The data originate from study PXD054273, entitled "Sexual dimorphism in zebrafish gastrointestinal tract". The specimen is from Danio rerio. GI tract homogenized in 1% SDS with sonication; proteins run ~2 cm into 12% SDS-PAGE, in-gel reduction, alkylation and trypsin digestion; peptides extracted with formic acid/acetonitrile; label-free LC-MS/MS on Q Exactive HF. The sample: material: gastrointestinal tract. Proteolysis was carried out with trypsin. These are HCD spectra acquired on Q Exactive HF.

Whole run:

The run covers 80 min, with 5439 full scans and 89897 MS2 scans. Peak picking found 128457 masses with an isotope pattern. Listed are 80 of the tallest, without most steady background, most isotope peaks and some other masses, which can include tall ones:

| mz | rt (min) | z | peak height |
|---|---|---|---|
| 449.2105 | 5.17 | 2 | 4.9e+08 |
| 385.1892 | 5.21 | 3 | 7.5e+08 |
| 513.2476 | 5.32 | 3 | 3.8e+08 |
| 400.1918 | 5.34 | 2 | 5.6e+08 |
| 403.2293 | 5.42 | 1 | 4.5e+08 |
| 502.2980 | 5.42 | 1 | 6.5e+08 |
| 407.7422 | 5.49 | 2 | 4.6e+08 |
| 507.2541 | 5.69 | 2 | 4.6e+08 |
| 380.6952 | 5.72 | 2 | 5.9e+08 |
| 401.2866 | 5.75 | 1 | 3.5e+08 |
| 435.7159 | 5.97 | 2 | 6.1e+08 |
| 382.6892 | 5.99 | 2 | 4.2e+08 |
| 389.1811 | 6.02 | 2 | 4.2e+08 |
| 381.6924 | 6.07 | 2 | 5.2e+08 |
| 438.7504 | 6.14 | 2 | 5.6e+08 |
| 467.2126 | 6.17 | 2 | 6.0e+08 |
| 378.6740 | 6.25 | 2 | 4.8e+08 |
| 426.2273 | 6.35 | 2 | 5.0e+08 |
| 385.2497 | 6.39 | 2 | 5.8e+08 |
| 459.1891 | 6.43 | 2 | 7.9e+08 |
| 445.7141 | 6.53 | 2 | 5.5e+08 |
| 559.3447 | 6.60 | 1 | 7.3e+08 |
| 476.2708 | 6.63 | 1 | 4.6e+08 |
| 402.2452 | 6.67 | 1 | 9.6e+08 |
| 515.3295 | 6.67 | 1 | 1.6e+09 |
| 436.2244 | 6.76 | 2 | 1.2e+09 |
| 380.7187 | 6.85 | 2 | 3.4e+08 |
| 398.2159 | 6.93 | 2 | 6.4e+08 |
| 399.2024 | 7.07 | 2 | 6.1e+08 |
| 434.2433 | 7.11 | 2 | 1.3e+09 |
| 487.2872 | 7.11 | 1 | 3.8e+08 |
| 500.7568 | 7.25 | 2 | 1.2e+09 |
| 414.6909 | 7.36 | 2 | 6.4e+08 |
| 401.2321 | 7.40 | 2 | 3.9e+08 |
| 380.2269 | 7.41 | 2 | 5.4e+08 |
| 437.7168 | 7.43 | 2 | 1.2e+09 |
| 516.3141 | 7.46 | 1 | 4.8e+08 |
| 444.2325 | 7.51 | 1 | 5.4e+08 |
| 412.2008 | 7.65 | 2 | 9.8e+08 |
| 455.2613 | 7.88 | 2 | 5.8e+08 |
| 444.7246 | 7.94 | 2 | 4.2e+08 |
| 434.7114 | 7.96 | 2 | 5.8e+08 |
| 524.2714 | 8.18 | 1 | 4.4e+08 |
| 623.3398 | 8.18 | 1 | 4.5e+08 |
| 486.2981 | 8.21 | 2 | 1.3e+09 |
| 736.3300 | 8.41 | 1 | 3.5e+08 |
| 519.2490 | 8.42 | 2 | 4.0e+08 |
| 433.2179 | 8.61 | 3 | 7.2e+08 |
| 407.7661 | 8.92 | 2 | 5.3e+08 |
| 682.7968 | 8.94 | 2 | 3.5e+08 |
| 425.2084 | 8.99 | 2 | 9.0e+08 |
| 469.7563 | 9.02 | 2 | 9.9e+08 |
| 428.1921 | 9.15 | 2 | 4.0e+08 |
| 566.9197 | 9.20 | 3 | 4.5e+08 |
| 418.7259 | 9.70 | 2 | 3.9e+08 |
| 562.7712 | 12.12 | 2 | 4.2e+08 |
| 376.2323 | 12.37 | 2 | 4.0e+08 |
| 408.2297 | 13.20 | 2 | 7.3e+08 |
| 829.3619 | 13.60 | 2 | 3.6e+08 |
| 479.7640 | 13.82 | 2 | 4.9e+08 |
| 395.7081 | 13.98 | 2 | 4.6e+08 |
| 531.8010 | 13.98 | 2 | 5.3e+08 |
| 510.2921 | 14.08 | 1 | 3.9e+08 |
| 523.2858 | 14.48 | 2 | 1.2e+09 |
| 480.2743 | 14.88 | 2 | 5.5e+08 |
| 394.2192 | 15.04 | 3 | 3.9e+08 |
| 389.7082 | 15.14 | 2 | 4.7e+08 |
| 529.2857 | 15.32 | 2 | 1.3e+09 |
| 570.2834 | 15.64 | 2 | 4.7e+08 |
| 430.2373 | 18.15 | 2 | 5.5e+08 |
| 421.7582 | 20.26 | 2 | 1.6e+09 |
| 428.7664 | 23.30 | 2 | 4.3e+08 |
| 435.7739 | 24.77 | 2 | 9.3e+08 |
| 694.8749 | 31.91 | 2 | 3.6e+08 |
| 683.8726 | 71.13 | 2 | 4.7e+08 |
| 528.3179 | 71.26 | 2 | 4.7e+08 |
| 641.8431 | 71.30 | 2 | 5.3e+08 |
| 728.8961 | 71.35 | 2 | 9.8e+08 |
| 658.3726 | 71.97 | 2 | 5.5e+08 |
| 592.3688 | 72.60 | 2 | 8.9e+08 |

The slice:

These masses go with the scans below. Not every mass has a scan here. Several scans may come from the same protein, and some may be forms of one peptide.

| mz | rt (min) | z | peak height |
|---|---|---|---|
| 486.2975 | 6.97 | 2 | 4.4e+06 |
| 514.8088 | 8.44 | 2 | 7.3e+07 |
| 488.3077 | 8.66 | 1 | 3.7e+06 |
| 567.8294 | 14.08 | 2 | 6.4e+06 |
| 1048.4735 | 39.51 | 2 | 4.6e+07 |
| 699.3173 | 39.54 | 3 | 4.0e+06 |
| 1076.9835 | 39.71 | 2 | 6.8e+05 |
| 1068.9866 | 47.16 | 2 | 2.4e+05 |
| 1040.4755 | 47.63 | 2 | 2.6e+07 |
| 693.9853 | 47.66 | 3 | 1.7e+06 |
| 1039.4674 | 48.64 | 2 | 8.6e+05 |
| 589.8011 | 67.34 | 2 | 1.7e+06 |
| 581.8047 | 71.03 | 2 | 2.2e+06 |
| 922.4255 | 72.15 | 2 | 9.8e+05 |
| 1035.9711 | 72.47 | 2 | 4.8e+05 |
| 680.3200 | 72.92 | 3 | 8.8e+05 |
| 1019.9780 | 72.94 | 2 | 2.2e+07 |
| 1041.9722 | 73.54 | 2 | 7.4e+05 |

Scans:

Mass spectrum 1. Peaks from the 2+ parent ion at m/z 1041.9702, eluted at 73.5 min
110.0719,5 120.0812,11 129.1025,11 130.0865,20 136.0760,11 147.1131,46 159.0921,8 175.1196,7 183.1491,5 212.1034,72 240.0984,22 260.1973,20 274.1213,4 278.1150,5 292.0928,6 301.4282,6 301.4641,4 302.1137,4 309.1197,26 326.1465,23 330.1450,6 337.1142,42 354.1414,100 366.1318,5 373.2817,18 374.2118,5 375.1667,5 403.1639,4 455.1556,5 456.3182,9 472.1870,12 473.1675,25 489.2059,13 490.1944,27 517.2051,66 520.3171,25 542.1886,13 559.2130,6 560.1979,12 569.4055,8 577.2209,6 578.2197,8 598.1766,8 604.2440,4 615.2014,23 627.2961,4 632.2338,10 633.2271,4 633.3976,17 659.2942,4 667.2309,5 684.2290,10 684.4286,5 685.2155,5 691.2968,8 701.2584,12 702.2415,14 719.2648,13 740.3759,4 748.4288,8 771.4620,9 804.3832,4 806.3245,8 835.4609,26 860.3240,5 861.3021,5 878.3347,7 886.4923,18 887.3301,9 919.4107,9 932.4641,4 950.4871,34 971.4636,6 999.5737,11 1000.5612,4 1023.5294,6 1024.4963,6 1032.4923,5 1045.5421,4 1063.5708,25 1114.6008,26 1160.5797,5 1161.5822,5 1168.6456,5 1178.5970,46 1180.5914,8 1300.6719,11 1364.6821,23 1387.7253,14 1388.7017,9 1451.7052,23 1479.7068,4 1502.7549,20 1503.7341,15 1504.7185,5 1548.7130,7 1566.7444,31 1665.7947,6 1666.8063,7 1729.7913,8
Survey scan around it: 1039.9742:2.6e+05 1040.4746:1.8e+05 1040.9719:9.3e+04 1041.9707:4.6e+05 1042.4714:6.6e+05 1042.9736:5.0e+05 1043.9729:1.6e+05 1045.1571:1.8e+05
Assignment: (fo)-NPNYDSWDLDSDIM(ox)LIK (0.85)
From: trypsin (prss59.1, F1R894)
Explained peaks: b3+ 354.14, a2+ 212.10, b4+ 517.21, y1+ 147.11, y10+ 1178.60, b3-NH3+ 337.11, y8+ 950.49, y13+ 1566.74, internal-PNYD 490.19, y10-CH4SO+ 1114.60, y7+ 835.46, y4+ 520.32, y9+ 1063.57, y12+ 1451.71, a3+ 326.15, b5-NH3+ 615.20, y11+ 1364.68, b2+ 240.10, y1-NH3+ 130.09, y2+ 260.20, y3+ 373.28, y8-CH4SO+ 886.49, y5+ 633.40, b6-NH3+ 702.24, b6+ 719.26, b6-H2O+ 701.26, y9-CH4SO+ 999.57, y1-H2O+ 129.10, imm. Y 136.08, b5+ 632.23, y4-CH4SO+ 456.32, b7-H2O+ 887.33, y7-CH4SO+ 771.46, y6+ 748.43, imm. W 159.09, y14+ 1729.79, y5-CH4SO+ 569.41, y14-CH4SO+ 13C 1666.81, y14-CH4SO+ 1665.79, internal-YDS 366.13, internal-NY 278.12, internal-PNY 375.17, internal-IM(ox)L 374.21, y10-NH3+ 1161.58, y10-H2O+ 1160.58, y6-CH4SO+ 684.43, internal-WD 302.11, internal-SW 274.12

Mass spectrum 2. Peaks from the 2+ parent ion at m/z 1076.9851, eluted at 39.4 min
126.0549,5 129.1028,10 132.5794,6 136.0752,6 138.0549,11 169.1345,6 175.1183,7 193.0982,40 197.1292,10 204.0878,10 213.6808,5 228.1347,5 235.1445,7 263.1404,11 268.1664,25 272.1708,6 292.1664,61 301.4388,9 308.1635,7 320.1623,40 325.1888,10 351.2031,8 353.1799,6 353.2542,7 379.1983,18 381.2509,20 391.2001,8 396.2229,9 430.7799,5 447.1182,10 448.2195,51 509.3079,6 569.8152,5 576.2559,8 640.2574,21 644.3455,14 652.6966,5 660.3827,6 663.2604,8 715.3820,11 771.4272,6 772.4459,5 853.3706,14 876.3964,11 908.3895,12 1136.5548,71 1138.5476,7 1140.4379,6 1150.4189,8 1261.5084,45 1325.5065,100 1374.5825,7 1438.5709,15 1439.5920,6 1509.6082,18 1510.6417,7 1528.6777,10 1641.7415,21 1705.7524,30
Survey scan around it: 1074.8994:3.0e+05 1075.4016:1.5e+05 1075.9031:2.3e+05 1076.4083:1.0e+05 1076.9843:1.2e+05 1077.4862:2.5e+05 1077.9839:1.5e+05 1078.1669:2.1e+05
Assignment: (cam)-YVQPVALPNGC(cam)AADGTM(ox)C(cam)R (0.40)
From: trypsin (prss59.1, F1R894), if the peptide is right
Explained peaks: y12+ 1325.51, a2+ 292.17, b3+ 448.22, y12-CH4SO+ 1261.51, b2+ 320.16, a1+ 193.10, y16+ 1705.75, internal-PVA 268.17, y5+ 640.26, internal-PVAL 381.25, y14+ 1509.61, y13+ 1438.57, b5+ 644.35, y16++ 853.37, y17-H2O++ 908.39, b6+ 715.38, internal-PV 197.13, internal-VQP 325.19, internal-QPVA 396.22, y12++ 663.26, y5-CH4SO+ 576.26, y1+ 175.12, imm. Y 136.08, internal-PV-CO 169.13, internal-VQ 228.13

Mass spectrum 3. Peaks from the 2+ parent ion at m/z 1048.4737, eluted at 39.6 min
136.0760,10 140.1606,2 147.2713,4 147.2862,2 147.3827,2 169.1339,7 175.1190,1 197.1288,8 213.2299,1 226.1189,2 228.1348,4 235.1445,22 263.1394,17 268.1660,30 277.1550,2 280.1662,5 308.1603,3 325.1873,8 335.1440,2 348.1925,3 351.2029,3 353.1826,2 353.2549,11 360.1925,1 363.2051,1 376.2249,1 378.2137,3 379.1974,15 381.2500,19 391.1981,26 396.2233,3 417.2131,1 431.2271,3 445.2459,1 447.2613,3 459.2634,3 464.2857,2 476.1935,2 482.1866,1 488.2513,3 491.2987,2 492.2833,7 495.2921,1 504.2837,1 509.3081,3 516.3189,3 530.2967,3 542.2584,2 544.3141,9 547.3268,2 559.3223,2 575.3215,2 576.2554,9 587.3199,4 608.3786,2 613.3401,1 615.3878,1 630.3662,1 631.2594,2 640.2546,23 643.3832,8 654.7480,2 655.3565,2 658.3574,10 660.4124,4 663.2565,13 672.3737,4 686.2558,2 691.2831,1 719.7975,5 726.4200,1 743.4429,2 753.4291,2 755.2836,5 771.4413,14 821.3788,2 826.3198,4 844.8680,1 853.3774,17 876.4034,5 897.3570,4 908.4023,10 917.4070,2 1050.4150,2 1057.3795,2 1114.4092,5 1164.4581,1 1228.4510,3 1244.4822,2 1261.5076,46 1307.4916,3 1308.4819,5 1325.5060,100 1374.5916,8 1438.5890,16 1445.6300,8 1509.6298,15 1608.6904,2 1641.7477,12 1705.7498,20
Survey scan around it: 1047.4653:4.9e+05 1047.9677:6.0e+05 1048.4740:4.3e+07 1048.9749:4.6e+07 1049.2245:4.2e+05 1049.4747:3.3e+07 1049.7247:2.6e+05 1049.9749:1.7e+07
Assignment: YVQPVALPNGC(cam)AADGTM(ox)C(cam)R (0.99)
From: trypsin (prss59.1, F1R894)
Explained peaks: y12+ 1325.51, y12-CH4SO+ 1261.51, internal-PVA 268.17, b3+ 391.20, y5+ 640.25, a2+ 235.14, y16+ 1705.75, internal-PVAL 381.25, y16++ 853.38, b2+ 263.14, y13+ 1438.59, y14+ 1509.63, b7+ 771.44, y12++ 663.26, y16-CH4SO+ 1641.75, b6+ 658.36, y17-H2O++ 908.40, imm. Y 136.08, y5-CH4SO+ 576.26, y13-CH4SO+ 1374.59, internal-PV 197.13, y14-CH4SO+ 1445.63, internal-VQP 325.19, internal-PV-CO 169.13, y13++ 719.80, y12-NH3+ 1308.48, y6+ 755.28, y10+ 1114.41, y8+ 897.36, b5+ 587.32, internal-VQ 228.13, y7+ 826.32, y11+ 1228.45, internal-QPVA 396.22, b4+ 488.25, y12-H2O+ 1307.49, y16-CH4SO++ 821.38, b7-H2O+ 753.43, y17++ 917.41, y9+ 1057.38, y15+ 1608.69, a7+ 743.44, a5+ 559.32, internal-QP 226.12, y12-CH4SO++ 631.26, y10-CH4SO+ 1050.42, y12-NH3++ 654.75, y11-CH4SO+ 1164.46, y3+ 482.19, a3+ 363.21, a6+ 630.37, y6-CH4SO+ 691.28, y16-NH3++ 844.87, y1+ 175.12

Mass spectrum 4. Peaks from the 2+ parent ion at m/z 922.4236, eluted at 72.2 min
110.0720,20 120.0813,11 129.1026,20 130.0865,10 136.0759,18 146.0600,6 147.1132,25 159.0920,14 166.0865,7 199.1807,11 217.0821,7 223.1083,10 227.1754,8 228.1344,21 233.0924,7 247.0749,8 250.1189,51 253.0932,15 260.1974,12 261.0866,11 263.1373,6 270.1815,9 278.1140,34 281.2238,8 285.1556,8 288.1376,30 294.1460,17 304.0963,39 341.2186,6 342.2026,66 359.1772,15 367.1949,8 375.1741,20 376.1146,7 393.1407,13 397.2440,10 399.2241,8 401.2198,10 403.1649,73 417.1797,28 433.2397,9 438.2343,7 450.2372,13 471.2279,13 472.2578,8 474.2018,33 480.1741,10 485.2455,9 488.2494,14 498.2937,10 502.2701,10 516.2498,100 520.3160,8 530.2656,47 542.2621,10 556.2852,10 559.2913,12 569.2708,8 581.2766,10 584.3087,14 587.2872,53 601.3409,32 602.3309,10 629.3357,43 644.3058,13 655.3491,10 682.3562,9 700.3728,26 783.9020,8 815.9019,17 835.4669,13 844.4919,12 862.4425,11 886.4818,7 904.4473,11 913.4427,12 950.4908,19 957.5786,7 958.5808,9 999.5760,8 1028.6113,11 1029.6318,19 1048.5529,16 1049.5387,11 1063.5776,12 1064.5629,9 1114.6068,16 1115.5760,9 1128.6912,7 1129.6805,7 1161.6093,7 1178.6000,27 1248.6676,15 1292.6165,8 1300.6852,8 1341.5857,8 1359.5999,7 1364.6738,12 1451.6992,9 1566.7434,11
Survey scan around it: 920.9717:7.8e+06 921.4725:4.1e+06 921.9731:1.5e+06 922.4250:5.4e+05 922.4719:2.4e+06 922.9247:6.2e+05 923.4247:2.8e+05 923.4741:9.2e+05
Compared with scan 1, this peptide measures about 239.09 Da lighter. Recurring here: scan 1's y4+, y7+, y8+, y9+, y10+, y11+, y12+ and y13+. Shifted by that mass: scan 1's b4+ to 278.11 (b2+ here), b5+ to 393.14 (b3+ here), b6+ to 480.17 (b4+ here).
Assignment: NYDSWDLDSDIM(ox)LIK (0.99)
From: trypsin (prss59.1, F1R894)
Explained peaks: a2+ 250.12, b2+ 278.11, y10+ 1178.60, y1+ 147.11, y1-H2O+ 129.10, y8+ 950.49, imm. Y 136.08, y10-CH4SO+ 1114.61, imm. W 159.09, y7+ 835.47, b3+ 393.14, y9+ 1063.58, y11+ 1364.67, y2+ 260.20, b2-NH3+ 261.09, y13+ 1566.74, b4+ 480.17, y1-NH3+ 130.09, y12+ 1451.70, y4+ 520.32, y11-CH4SO+ 1300.69, y9-CH4SO+ 999.58, b3-NH3+ 376.11

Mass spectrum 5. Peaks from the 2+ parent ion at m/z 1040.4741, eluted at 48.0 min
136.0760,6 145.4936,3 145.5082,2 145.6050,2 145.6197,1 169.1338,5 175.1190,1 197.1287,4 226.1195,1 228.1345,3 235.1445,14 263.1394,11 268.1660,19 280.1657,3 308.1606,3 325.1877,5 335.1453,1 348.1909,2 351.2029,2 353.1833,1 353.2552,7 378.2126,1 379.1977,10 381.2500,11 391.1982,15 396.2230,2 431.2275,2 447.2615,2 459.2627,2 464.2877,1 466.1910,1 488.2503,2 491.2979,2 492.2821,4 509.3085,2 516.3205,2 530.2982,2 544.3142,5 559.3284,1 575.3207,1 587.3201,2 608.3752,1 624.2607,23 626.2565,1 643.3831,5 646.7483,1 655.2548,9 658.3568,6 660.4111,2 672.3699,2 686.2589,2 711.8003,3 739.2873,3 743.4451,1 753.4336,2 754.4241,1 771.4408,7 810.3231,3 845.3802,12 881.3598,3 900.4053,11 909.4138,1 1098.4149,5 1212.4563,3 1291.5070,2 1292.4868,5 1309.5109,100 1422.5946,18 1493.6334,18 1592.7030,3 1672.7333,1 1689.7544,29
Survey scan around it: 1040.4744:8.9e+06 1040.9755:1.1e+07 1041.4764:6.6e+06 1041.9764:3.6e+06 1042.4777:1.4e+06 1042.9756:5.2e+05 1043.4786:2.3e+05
Relative to scan 3, this peptide measures about 16.00 Da lighter. Recurring here: that scan's b2+, b3+, b4+, b5+, b6+, b7+ and y1+. Shifted by that mass: scan 3's y3+ to 466.19, y5+ to 624.26, y6+ to 739.29, y7+ to 810.32, y8+ to 881.36.
Assignment: YVQPVALPNGC(cam)AADGTMC(cam)R (0.99)
From: trypsin (prss59.1, F1R894)
Explained peaks: y12+ 1309.51, y16+ 1689.75, y5+ 624.26, internal-PVA 268.17, y13+ 1422.59, y14+ 1493.63, b3+ 391.20, a2+ 235.14, y16++ 845.38, internal-PVAL 381.25, y17-H2O++ 900.41, b2+ 263.14, y12++ 655.25, b7+ 771.44, imm. Y 136.08, b6+ 658.36, y12-NH3+ 1292.49, y10+ 1098.41, internal-PV-CO 169.13, internal-VQP 325.19, internal-PV 197.13, y13++ 711.80, y11+ 1212.46, y8+ 881.36, y6+ 739.29, y7+ 810.32, y15+ 1592.70, internal-VQ 228.13, b5+ 587.32, y12-H2O+ 1291.51, b4+ 488.25, internal-QPVA 396.22, b7-H2O+ 753.43, y3+ 466.19, y17++ 909.41, y16-NH3+ 1672.73, y1+ 175.12, a7+ 743.45, internal-QP 226.12, y12-NH3++ 646.75, a5+ 559.33

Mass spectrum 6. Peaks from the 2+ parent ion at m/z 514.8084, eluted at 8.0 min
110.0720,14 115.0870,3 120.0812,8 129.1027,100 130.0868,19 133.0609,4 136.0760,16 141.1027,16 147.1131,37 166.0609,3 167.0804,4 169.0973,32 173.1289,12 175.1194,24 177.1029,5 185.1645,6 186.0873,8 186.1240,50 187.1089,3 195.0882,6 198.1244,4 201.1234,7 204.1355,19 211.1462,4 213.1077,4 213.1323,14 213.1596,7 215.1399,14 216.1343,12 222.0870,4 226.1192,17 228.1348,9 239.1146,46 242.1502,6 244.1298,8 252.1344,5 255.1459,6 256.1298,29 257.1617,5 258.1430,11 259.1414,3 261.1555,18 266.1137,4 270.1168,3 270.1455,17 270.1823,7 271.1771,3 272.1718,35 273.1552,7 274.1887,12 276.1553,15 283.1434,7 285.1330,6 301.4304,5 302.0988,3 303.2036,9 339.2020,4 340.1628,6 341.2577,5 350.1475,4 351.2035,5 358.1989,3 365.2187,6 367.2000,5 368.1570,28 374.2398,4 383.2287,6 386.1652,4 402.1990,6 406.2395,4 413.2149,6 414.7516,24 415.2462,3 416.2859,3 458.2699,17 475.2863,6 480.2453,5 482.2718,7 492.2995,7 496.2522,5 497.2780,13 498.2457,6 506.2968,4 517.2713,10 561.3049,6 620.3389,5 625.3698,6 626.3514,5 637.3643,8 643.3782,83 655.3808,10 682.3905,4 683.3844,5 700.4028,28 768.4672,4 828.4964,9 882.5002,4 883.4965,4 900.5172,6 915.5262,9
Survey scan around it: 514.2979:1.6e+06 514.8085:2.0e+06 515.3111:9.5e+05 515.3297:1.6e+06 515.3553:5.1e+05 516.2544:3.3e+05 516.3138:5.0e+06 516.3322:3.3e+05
Assignment: LSK(cam)PATLNK (0.75)
From: trypsin (prss59.1, F1R894), if the peptide is right
Explained peaks: y1-H2O+ 129.10, y6+ 643.38, y1+ 147.11, y7++ 414.75, y1-NH3+ 130.09, y2+ 261.16, internal-PAT 270.15, y8++ 458.27, a2+ 173.13, b6+ 655.38, y8+ 915.53, y7+ 828.50, y2-NH3+ 244.13, b6-H2O+ 637.36, b2+ 201.12, internal-PATL 383.23, y4+ 475.29, b4++ 242.15, y6-H2O+ 625.37, internal-PAT-H2O 252.13, y6-NH3+ 626.35, y7-NH3++ 406.24, y3+ 374.24, b7+ 768.47, parent-NH3++ 506.30, b8+ 13C 883.50, b8+ 882.50

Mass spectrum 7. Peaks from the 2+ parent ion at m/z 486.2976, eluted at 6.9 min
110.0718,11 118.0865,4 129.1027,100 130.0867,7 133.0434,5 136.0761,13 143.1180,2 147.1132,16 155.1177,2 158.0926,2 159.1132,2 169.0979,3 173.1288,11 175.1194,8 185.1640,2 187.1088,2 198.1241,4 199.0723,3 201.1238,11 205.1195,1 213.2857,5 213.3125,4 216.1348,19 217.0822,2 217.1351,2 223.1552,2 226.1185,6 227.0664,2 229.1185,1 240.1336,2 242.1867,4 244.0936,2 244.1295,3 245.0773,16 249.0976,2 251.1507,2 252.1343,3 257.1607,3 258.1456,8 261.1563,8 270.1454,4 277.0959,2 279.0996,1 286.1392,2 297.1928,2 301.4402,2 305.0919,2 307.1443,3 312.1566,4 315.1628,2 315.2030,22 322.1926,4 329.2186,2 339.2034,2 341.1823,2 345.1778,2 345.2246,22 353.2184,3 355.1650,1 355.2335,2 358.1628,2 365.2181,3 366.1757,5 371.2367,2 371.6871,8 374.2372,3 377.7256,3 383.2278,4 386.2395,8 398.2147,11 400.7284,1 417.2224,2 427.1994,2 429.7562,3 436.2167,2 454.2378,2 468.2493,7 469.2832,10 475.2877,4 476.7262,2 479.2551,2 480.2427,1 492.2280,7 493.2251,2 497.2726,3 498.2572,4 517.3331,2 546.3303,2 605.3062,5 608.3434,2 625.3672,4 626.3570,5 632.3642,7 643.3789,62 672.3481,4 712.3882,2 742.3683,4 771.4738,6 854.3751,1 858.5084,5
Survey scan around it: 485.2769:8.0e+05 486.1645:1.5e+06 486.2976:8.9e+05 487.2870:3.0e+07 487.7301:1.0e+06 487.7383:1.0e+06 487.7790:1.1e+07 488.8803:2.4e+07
Assignment: LSKPATLNK (0.99)
From: trypsin (prss59.1, F1R894)
Explained peaks: y1-H2O+ 129.10, y6+ 643.38, y1+ 147.11, a2+ 173.13, b2+ 201.12, y2+ 261.16, y7++ 386.24, y1-NH3+ 130.09, y7+ 771.47, y8+ 858.51, y6-NH3+ 626.36, y6-H2O+ 625.37, y4+ 475.29, internal-PAT 270.15, y6++ 322.19, internal-PATL 383.23, y8++ 429.76, y3+ 374.24, internal-PATLN 497.27, y7-NH3++ 377.73, y2-NH3+ 244.13, internal-PAT-H2O 252.13, y5+ 546.33, internal-KPA 297.19, b3+ 329.22

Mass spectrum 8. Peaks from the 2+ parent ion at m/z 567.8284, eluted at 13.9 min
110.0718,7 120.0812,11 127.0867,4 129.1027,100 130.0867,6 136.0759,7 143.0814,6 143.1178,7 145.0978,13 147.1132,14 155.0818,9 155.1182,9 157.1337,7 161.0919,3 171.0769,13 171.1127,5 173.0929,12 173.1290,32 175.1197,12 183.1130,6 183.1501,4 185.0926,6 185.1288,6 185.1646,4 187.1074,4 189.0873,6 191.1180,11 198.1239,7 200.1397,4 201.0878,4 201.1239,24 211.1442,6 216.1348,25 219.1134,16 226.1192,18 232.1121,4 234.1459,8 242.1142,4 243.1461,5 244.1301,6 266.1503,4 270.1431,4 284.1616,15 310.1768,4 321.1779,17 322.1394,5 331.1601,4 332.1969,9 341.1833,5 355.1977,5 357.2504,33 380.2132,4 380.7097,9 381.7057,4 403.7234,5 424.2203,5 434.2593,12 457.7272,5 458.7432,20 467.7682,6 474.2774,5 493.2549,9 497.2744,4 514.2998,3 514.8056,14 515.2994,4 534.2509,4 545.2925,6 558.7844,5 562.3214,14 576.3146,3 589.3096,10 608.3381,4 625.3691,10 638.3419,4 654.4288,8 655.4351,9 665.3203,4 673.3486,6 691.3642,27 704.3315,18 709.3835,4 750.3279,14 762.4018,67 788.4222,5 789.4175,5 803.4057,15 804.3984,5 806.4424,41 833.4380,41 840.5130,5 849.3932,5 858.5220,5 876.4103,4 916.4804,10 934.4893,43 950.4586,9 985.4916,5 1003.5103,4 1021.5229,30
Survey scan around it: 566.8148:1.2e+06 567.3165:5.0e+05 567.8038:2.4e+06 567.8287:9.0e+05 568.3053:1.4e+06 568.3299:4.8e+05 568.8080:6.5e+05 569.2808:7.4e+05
Against scan 7, the neutral mass is about 163.06 Da heavier. Shared peaks include scan 7's b2+. Moved by the same mass: scan 7's y1+ to 310.18 (y2+ here), y2+ to 424.22 (y3+ here), y4+ to 638.34 (y5+ here), y5+ to 709.38 (y6+ here), y6+ to 806.44 (y7+ here).
Assignment: LSKPATLNKY (0.65)
From: trypsin (prss59.1, F1R894), if the peptide is right
Explained peaks: y7+ 806.44, a2+ 173.13, b2+ 201.12, imm. Y 136.08, y8++ 467.77, b2-H2O+ 183.11, y7-NH3+ 789.42, y3+ 424.22, y6++ 355.20, y7++ 403.72, y7-H2O+ 788.42, y2+ 310.18, y6+ 709.38, y5+ 638.34

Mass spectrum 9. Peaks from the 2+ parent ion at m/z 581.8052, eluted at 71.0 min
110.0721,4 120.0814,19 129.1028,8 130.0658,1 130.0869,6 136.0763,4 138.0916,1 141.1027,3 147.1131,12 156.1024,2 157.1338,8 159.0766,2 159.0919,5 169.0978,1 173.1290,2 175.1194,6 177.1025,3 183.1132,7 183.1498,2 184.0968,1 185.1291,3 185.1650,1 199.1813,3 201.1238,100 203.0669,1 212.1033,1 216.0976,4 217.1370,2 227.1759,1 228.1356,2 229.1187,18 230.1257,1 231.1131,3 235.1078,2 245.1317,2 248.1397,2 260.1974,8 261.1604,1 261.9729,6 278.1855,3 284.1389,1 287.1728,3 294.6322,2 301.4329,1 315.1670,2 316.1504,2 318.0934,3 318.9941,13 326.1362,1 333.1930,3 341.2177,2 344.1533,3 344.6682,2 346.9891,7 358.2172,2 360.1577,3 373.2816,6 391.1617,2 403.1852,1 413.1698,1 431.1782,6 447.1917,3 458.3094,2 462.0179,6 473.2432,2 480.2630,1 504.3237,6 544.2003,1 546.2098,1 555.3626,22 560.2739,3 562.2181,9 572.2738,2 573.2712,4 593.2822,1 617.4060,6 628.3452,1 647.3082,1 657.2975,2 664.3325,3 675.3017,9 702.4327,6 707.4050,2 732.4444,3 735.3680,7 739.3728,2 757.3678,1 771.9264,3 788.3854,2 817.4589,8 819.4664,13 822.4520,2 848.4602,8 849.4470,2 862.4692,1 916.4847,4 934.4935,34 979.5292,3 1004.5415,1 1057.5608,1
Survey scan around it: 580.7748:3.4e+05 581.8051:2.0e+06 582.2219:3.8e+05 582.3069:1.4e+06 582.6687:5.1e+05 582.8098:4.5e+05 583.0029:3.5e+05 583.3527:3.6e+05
Compared with scan 1, the neutral mass is about 920.33 Da lighter. The peaks in common include that scan's y1+, y2+ and y3+.
Assignment: DLDSDIMLIK (0.99)
From: trypsin (prss59.1, F1R894)
Explained peaks: a2+ 201.12, y8+ 934.49, b2+ 229.12, y7+ 819.47, y1+ 147.11, y1-H2O+ 129.10, y2+ 260.20, b4+ 431.18, y4+ 504.32, y1-NH3+ 130.09, y5+ 617.41, y3+ 373.28, y8-H2O+ 916.48, internal-SDIM 447.19, internal-DSD 318.09, internal-DIM 360.16, internal-LI-CO 199.18, internal-IM 245.13, internal-DIML 473.24, a3+ 316.15, internal-IM-CO 217.14, internal-IML 358.22, internal-DS 203.07, b3-H2O+ 326.14, b5+ 546.21, a4+ 403.19, internal-LI 227.18, b4-H2O+ 413.17

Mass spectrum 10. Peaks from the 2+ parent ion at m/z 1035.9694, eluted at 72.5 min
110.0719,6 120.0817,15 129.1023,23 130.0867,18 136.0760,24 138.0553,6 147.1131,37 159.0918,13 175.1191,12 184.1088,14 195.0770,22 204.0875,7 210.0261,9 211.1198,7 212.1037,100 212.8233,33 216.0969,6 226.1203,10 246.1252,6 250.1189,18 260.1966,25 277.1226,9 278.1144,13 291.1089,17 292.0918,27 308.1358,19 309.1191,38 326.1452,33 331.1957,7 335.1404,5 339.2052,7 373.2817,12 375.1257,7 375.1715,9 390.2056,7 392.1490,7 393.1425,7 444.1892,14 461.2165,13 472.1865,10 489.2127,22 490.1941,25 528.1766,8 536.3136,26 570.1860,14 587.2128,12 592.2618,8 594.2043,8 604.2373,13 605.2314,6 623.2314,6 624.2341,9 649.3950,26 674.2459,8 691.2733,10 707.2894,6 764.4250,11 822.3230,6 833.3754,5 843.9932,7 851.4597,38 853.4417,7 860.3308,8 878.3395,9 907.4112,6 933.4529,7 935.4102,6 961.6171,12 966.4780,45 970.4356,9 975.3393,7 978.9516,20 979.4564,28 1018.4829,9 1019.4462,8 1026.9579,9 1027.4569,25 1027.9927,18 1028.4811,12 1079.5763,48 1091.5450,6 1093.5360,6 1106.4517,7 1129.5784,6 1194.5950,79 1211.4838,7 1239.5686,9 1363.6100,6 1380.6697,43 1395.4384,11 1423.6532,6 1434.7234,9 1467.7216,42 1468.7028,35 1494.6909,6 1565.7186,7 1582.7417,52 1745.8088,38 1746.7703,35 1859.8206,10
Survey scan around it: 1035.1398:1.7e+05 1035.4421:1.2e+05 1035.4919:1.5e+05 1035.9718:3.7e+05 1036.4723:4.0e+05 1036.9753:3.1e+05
Against scan 9, the neutral mass is about 908.33 Da heavier. Recurring here: scan 9's y1+, y2+ and y3+.
Assignment: NPNYDSWDLDSDIM(diox)LIK (0.90)
From: trypsin (prss59.1, F1R894)
Explained peaks: b2+ 212.10, y10+ 1194.60, y13+ 1582.74, y9+ 1079.58, y8+ 966.48, y11+ 1380.67, y12+ 1467.72, y7+ 851.46, b3-NH3+ 309.12, y14+ 1745.81, y1+ 147.11, b3+ 326.15, y16++ 13C 979.46, y5+ 649.40, y4+ 536.31, y2+ 260.20, parent-NH3++ 1027.46, internal-PNYD 490.19, imm. Y 136.08, y1-H2O+ 129.10, b4+ 489.21, b2-NH3+ 195.08, y16++ 978.95, b3-H2O+ 308.14, internal-NY-CO 250.12, y1-NH3+ 130.09, a2+ 184.11, b5+ 604.24, imm. W 159.09, a4+ 461.22, internal-NY 278.11, b5-NH3+ 587.21, y3+ 373.28, y6+ 764.43, b6+ 691.27, y15+ 1859.82, b4-NH3+ 472.19, y16-NH3++ 970.44, parent-H2O++ 1026.96, internal-IM(diox) 277.12, b6-NH3+ 674.25, b7-NH3+ 860.33, internal-DIM(diox) 392.15, internal-IM(diox)L 390.21, y13-NH3+ 1565.72, b8-NH3+ 975.34, internal-NYD 393.14

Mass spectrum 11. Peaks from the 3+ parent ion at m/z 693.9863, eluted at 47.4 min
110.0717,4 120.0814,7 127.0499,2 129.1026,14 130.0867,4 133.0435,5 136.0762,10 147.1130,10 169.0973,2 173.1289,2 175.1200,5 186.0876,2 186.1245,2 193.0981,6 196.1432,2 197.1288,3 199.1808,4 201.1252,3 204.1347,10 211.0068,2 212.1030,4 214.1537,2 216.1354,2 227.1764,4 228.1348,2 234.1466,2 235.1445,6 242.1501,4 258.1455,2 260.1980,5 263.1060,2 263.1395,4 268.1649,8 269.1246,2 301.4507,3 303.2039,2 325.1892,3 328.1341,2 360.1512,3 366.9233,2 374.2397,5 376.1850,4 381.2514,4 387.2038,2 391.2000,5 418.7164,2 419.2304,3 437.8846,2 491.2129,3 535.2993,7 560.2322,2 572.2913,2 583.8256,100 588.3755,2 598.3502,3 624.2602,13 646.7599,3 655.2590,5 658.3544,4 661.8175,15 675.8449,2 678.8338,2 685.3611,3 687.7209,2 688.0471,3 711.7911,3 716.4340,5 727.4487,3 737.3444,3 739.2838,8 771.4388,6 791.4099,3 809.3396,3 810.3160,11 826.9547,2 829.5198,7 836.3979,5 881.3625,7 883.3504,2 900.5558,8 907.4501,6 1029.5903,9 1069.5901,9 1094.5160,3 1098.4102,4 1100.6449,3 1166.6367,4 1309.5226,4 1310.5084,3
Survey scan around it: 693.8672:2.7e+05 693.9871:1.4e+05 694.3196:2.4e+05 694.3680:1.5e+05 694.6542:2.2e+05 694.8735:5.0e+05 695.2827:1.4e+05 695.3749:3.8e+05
Same neutral mass as scan 5, in a different charge state. The peaks in common include that scan's y5+, y6+, y7+, y8+, y10+, y12+, y12++ and y13++.
Assignment: YVQPVALPNGC(cam)AADGTMC(cam)R (0.99)
From: trypsin (prss59.1, F1R894)
Explained peaks: y5+ 624.26, y7+ 810.32, imm. Y 136.08, y6+ 739.28, y8+ 881.36, b7+ 771.44, a2+ 235.14, imm. C(cam) 133.04, b3+ 391.20, y1+ 175.12, y12++ 655.26, b2+ 263.14, b6+ 658.35, y12+ 1309.52, y10+ 1098.41, y13++ 711.79
Another precursor seems to contribute: SSNAEAIQTIAVGK (2+, m/z 694.87): y1+ 147.11, y2+ 204.13, y3+ 303.20, b4+ 360.15, y4+ 374.24, b6+ 560.23, y6+ 588.38, y7+ 716.43, y8+ 829.52, y9+ 900.56, y10+ 1029.59

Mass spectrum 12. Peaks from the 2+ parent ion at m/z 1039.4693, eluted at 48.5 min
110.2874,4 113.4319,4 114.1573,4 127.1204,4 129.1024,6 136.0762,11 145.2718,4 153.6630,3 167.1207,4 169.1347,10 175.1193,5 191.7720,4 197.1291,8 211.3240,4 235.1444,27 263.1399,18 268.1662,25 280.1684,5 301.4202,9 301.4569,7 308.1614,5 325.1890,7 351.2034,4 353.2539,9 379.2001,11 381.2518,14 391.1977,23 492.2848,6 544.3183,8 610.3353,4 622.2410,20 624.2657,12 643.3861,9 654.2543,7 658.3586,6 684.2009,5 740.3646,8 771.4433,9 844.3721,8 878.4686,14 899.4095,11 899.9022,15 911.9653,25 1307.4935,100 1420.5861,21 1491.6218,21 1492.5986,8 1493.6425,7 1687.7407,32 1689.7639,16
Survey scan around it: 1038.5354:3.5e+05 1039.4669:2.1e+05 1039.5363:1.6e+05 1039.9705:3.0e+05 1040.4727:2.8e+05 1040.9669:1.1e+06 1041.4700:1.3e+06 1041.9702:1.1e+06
Assignment: YVQPVALPNGC(cam)AADGT(-h2o)M(ox)C(cam)R (0.40)
From: trypsin (prss59.1, F1R894), if the peptide is right
Explained peaks: y12+ 1307.49, y16+ 1687.74, a2+ 235.14, internal-PVA 268.17, b3+ 391.20, y14+ 1491.62, y13+ 1420.59, y5+ 622.24, b2+ 263.14, y17-NH3++ 899.90, internal-PVAL 381.25, y17-H2O++ 899.41, imm. Y 136.08, internal-PV-CO 169.13, b7+ 771.44, y16++ 844.37, internal-PV 197.13, internal-VQP 325.19, y12++ 654.25, b6+ 658.36, y1+ 175.12

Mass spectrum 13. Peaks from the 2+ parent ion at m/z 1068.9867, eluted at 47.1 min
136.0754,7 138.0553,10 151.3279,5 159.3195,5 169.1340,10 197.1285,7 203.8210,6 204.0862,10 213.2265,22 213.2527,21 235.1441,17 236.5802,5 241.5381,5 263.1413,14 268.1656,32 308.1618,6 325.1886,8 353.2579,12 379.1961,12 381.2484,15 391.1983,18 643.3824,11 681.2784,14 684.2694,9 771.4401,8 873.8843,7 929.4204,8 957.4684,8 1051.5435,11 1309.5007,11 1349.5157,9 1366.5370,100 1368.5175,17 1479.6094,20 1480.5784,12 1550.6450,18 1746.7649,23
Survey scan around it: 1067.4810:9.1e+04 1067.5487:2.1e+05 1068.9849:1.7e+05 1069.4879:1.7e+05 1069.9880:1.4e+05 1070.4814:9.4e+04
Assignment: YVQPVALPNGC(cam)AADGTM(cam)C(cam)R (0.35)
From: trypsin (prss59.1, F1R894), if the peptide is right
Explained peaks: y12+ 1366.54, internal-PVA 268.17, y16+ 1746.76, y13+ 1479.61, b3+ 391.20, y14+ 1550.65, a2+ 235.14, internal-PVAL 381.25, y5+ 681.28, b2+ 263.14, internal-PV-CO 169.13, y12-NH3+ 1349.52, b7+ 771.44, y17-NH3++ 929.42, internal-VQP 325.19, y16++ 873.88, imm. Y 136.08, internal-PV 197.13

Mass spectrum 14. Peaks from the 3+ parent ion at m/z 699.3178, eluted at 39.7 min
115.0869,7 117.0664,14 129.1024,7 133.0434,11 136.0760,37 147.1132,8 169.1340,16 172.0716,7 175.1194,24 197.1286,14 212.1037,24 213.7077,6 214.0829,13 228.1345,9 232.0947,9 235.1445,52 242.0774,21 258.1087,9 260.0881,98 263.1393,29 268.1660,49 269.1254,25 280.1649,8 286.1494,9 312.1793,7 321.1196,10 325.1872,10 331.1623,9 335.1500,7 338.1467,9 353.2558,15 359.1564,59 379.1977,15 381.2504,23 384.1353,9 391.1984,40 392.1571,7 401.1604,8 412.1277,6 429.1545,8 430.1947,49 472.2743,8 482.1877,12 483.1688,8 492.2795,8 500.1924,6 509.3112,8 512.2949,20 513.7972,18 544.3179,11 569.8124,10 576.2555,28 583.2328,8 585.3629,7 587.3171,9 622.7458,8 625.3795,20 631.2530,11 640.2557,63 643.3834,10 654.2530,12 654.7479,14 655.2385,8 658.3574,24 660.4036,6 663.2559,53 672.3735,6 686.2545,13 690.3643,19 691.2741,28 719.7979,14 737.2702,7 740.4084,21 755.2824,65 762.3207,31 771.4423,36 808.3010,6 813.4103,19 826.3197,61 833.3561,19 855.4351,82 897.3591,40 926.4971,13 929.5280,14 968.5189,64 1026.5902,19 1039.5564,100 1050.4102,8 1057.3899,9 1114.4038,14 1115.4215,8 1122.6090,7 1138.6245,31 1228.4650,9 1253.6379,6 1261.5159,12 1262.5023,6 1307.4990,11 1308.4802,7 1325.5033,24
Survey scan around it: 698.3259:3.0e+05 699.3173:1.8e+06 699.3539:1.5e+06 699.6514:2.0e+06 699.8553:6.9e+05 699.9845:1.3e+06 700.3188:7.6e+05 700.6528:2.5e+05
Same neutral mass as scan 3, in a different charge state and at about the same time. The peaks in common include scan 3's y6+, y7+, y8+, y9+, y10+, y12+, y12++ and y13++.
Assignment: YVQPVALPNGC(cam)AADGTM(ox)C(cam)R (0.99)
From: trypsin (prss59.1, F1R894)
Explained peaks: b10+ 1039.56, y6+ 755.28, y5+ 640.26, y7+ 826.32, y12++ 663.26, a2+ 235.14, internal-PVA 268.17, y8+ 897.36, b3+ 391.20, imm. Y 136.08, b7+ 771.44, y7-CH4SO+ 762.32, b2+ 263.14, y5-CH4SO+ 576.26, internal-PNG 269.13, y1+ 175.12, b6+ 658.36, y12+ 1325.50, internal-PVAL 381.25, y8-CH4SO+ 833.36, y13++ 719.80, y12-NH3++ 654.75, y10+ 1114.40, y3+ 482.19, y12-H2O++ 654.25, y12-CH4SO++ 631.25, imm. C(cam) 133.04, y12-H2O+ 1307.50, internal-VQP 325.19, b5+ 587.32, y9+ 1057.39, internal-AAD 258.11, y10-CH4SO+ 1050.41, internal-PNGC(cam) 429.15, y4+ 583.23, y12-NH3+ 1308.48, y2+ 335.15, y6-H2O+ 737.27, internal-PNGC(cam)A 500.19

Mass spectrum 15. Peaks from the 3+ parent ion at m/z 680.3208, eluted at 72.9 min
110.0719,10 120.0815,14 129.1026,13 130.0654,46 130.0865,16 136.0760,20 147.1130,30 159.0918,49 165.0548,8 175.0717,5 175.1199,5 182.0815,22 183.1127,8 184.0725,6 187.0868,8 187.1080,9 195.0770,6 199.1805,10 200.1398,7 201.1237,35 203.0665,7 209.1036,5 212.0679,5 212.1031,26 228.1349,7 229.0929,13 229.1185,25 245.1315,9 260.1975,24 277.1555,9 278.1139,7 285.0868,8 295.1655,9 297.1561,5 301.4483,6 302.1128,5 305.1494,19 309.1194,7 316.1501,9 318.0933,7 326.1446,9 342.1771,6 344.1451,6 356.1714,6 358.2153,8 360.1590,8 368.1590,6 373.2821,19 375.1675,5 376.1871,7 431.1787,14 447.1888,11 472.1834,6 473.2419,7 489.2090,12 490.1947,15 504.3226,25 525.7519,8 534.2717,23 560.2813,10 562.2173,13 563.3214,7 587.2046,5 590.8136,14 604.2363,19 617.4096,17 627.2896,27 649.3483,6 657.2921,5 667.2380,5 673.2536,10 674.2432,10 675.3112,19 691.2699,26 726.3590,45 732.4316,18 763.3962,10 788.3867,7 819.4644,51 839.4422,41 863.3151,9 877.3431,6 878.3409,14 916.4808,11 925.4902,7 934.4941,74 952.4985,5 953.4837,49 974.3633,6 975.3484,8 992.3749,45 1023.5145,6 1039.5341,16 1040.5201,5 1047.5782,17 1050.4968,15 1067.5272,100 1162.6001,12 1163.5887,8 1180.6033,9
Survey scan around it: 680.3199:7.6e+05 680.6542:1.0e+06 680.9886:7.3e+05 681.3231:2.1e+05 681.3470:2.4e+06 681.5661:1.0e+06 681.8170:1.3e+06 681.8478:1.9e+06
Relative to scan 10, the neutral mass is about 31.98 Da lighter. The peaks in common include that scan's b2+, b3+, b4+, b5+, b6+, y1+, y2+ and y3+. Shifted by that mass: that scan's y4+ to 504.32, y5+ to 617.41, y6+ to 732.43, y7+ to 819.46, y8+ to 934.49.
Assignment: NPNYDSWDLDSDIMLIK (0.99)
From: trypsin (prss59.1, F1R894)
Explained peaks: y8+ 934.49, y7+ 819.46, imm. W 159.09, b8+ 992.37, y1+ 147.11, b6+ 691.27, b2+ 212.10, y4+ 504.32, y2+ 260.20, imm. Y 136.08, b5+ 604.24, y3+ 373.28, y6+ 732.43, y9+ 1047.58, y5+ 617.41, y1-NH3+ 130.09, internal-PNYD 490.19, internal-DLDS 431.18, y1-H2O+ 129.10, y10+ 1162.60, b4+ 489.21, y8-H2O+ 916.48, internal-SDIM 447.19, b6-H2O+ 673.25, b6-NH3+ 674.24, internal-LDS 316.15, b3+ 326.14, internal-IML 358.22, b8-NH3+ 975.35, internal-DIM 360.16, internal-DSD 318.09, internal-DIML 473.24, b3-NH3+ 309.12, b4-NH3+ 472.18, b2-NH3+ 195.08, internal-DLD 344.15, b8-H2O+ 974.36, b7+ 877.34, internal-PNY 375.17, b5-NH3+ 587.20

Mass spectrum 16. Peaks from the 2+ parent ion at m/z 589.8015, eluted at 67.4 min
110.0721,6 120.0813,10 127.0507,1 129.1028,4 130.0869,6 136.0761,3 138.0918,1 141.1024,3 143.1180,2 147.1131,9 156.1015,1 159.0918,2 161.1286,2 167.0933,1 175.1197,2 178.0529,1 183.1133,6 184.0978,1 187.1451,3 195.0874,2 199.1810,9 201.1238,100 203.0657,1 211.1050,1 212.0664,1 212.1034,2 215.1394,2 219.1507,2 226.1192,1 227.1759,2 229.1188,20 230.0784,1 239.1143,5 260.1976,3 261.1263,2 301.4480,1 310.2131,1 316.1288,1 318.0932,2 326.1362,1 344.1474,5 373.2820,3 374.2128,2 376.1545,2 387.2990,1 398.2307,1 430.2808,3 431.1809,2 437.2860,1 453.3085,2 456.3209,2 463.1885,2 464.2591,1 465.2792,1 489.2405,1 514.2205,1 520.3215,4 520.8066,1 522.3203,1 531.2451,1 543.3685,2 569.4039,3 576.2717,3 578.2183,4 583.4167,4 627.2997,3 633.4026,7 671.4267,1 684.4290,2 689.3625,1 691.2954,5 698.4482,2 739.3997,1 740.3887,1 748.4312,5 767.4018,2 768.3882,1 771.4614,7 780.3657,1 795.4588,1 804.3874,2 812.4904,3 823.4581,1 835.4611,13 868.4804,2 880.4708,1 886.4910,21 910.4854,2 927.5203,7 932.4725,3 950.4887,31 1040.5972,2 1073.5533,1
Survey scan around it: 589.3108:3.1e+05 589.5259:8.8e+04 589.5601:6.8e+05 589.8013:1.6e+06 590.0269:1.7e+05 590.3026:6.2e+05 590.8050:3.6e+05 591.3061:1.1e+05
Relative to scan 9, this peptide measures about 15.99 Da heavier. The peaks in common include scan 9's b2+, b4+, y1+, y2+ and y3+. Moved by the same mass: scan 9's y4+ to 520.32, y5+ to 633.40, y7+ to 835.46, y8+ to 950.49.
Assignment: DLDSDIM(ox)LIK (0.99)
From: trypsin (prss59.1, F1R894)
Explained peaks: a2+ 201.12, y8+ 950.49, y8-CH4SO+ 886.49, b2+ 229.12, y7+ 835.46, y1+ 147.11, internal-LI-CO 199.18, y7-CH4SO+ 771.46, y5+ 633.40, y1-NH3+ 130.09, y6+ 748.43, b3+ 344.15, y1-H2O+ 129.10, y4+ 520.32, y3+ 373.28, y8-H2O+ 932.47, y2+ 260.20, y5-CH4SO+ 569.40, internal-SDIM(ox) 463.19, internal-LI 227.18, b4+ 431.18, y4-CH4SO+ 456.32, internal-IM(ox)L 374.21, y6-CH4SO+ 684.43, internal-DSD 318.09, internal-DIM(ox) 376.15, internal-IM(ox) 261.13, b3-H2O+ 326.14, internal-DIM(ox)L 489.24, internal-DS 203.07

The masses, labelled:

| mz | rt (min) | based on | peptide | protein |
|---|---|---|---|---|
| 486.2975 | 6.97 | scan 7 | LSKPATLNK | prss59.1 |
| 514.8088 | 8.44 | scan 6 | LSK(cam)PATLNK (uncertain) | prss59.1, if the peptide is right |
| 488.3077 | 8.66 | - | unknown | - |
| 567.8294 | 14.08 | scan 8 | LSKPATLNKY (uncertain) | prss59.1, if the peptide is right |
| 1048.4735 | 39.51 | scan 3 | YVQPVALPNGC(cam)AADGTM(ox)C(cam)R | prss59.1 |
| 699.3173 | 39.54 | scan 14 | YVQPVALPNGC(cam)AADGTM(ox)C(cam)R | prss59.1 |
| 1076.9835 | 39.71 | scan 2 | (cam)-YVQPVALPNGC(cam)AADGTM(ox)C(cam)R (only a guess) | prss59.1, if the peptide is right |
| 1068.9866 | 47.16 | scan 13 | YVQPVALPNGC(cam)AADGTM(cam)C(cam)R (only a guess) | prss59.1, if the peptide is right |
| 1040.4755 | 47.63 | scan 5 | YVQPVALPNGC(cam)AADGTMC(cam)R | prss59.1 |
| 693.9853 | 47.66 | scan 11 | YVQPVALPNGC(cam)AADGTMC(cam)R | prss59.1 |
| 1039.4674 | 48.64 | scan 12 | YVQPVALPNGC(cam)AADGT(-h2o)M(ox)C(cam)R (only a guess) | prss59.1, if the peptide is right |
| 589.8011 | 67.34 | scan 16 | DLDSDIM(ox)LIK | prss59.1 |
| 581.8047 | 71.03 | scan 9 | DLDSDIMLIK | prss59.1 |
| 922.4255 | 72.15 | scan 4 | NYDSWDLDSDIM(ox)LIK | prss59.1 |
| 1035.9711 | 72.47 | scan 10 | NPNYDSWDLDSDIM(diox)LIK | prss59.1 |
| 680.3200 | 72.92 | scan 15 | NPNYDSWDLDSDIMLIK | prss59.1 |
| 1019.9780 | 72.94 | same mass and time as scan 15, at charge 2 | NPNYDSWDLDSDIMLIK | prss59.1 |
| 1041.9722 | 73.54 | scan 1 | (fo)-NPNYDSWDLDSDIM(ox)LIK | prss59.1 |

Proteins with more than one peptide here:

- Scans 1, 3, 4, 5, 7, 9, 10, 11, 14, 15 and 16: 5 peptides of trypsin (prss59.1, F1R894). These scans cover residues 93-137 of its 242 residues. Scans 2, 6, 8, 12 and 13 may belong here too.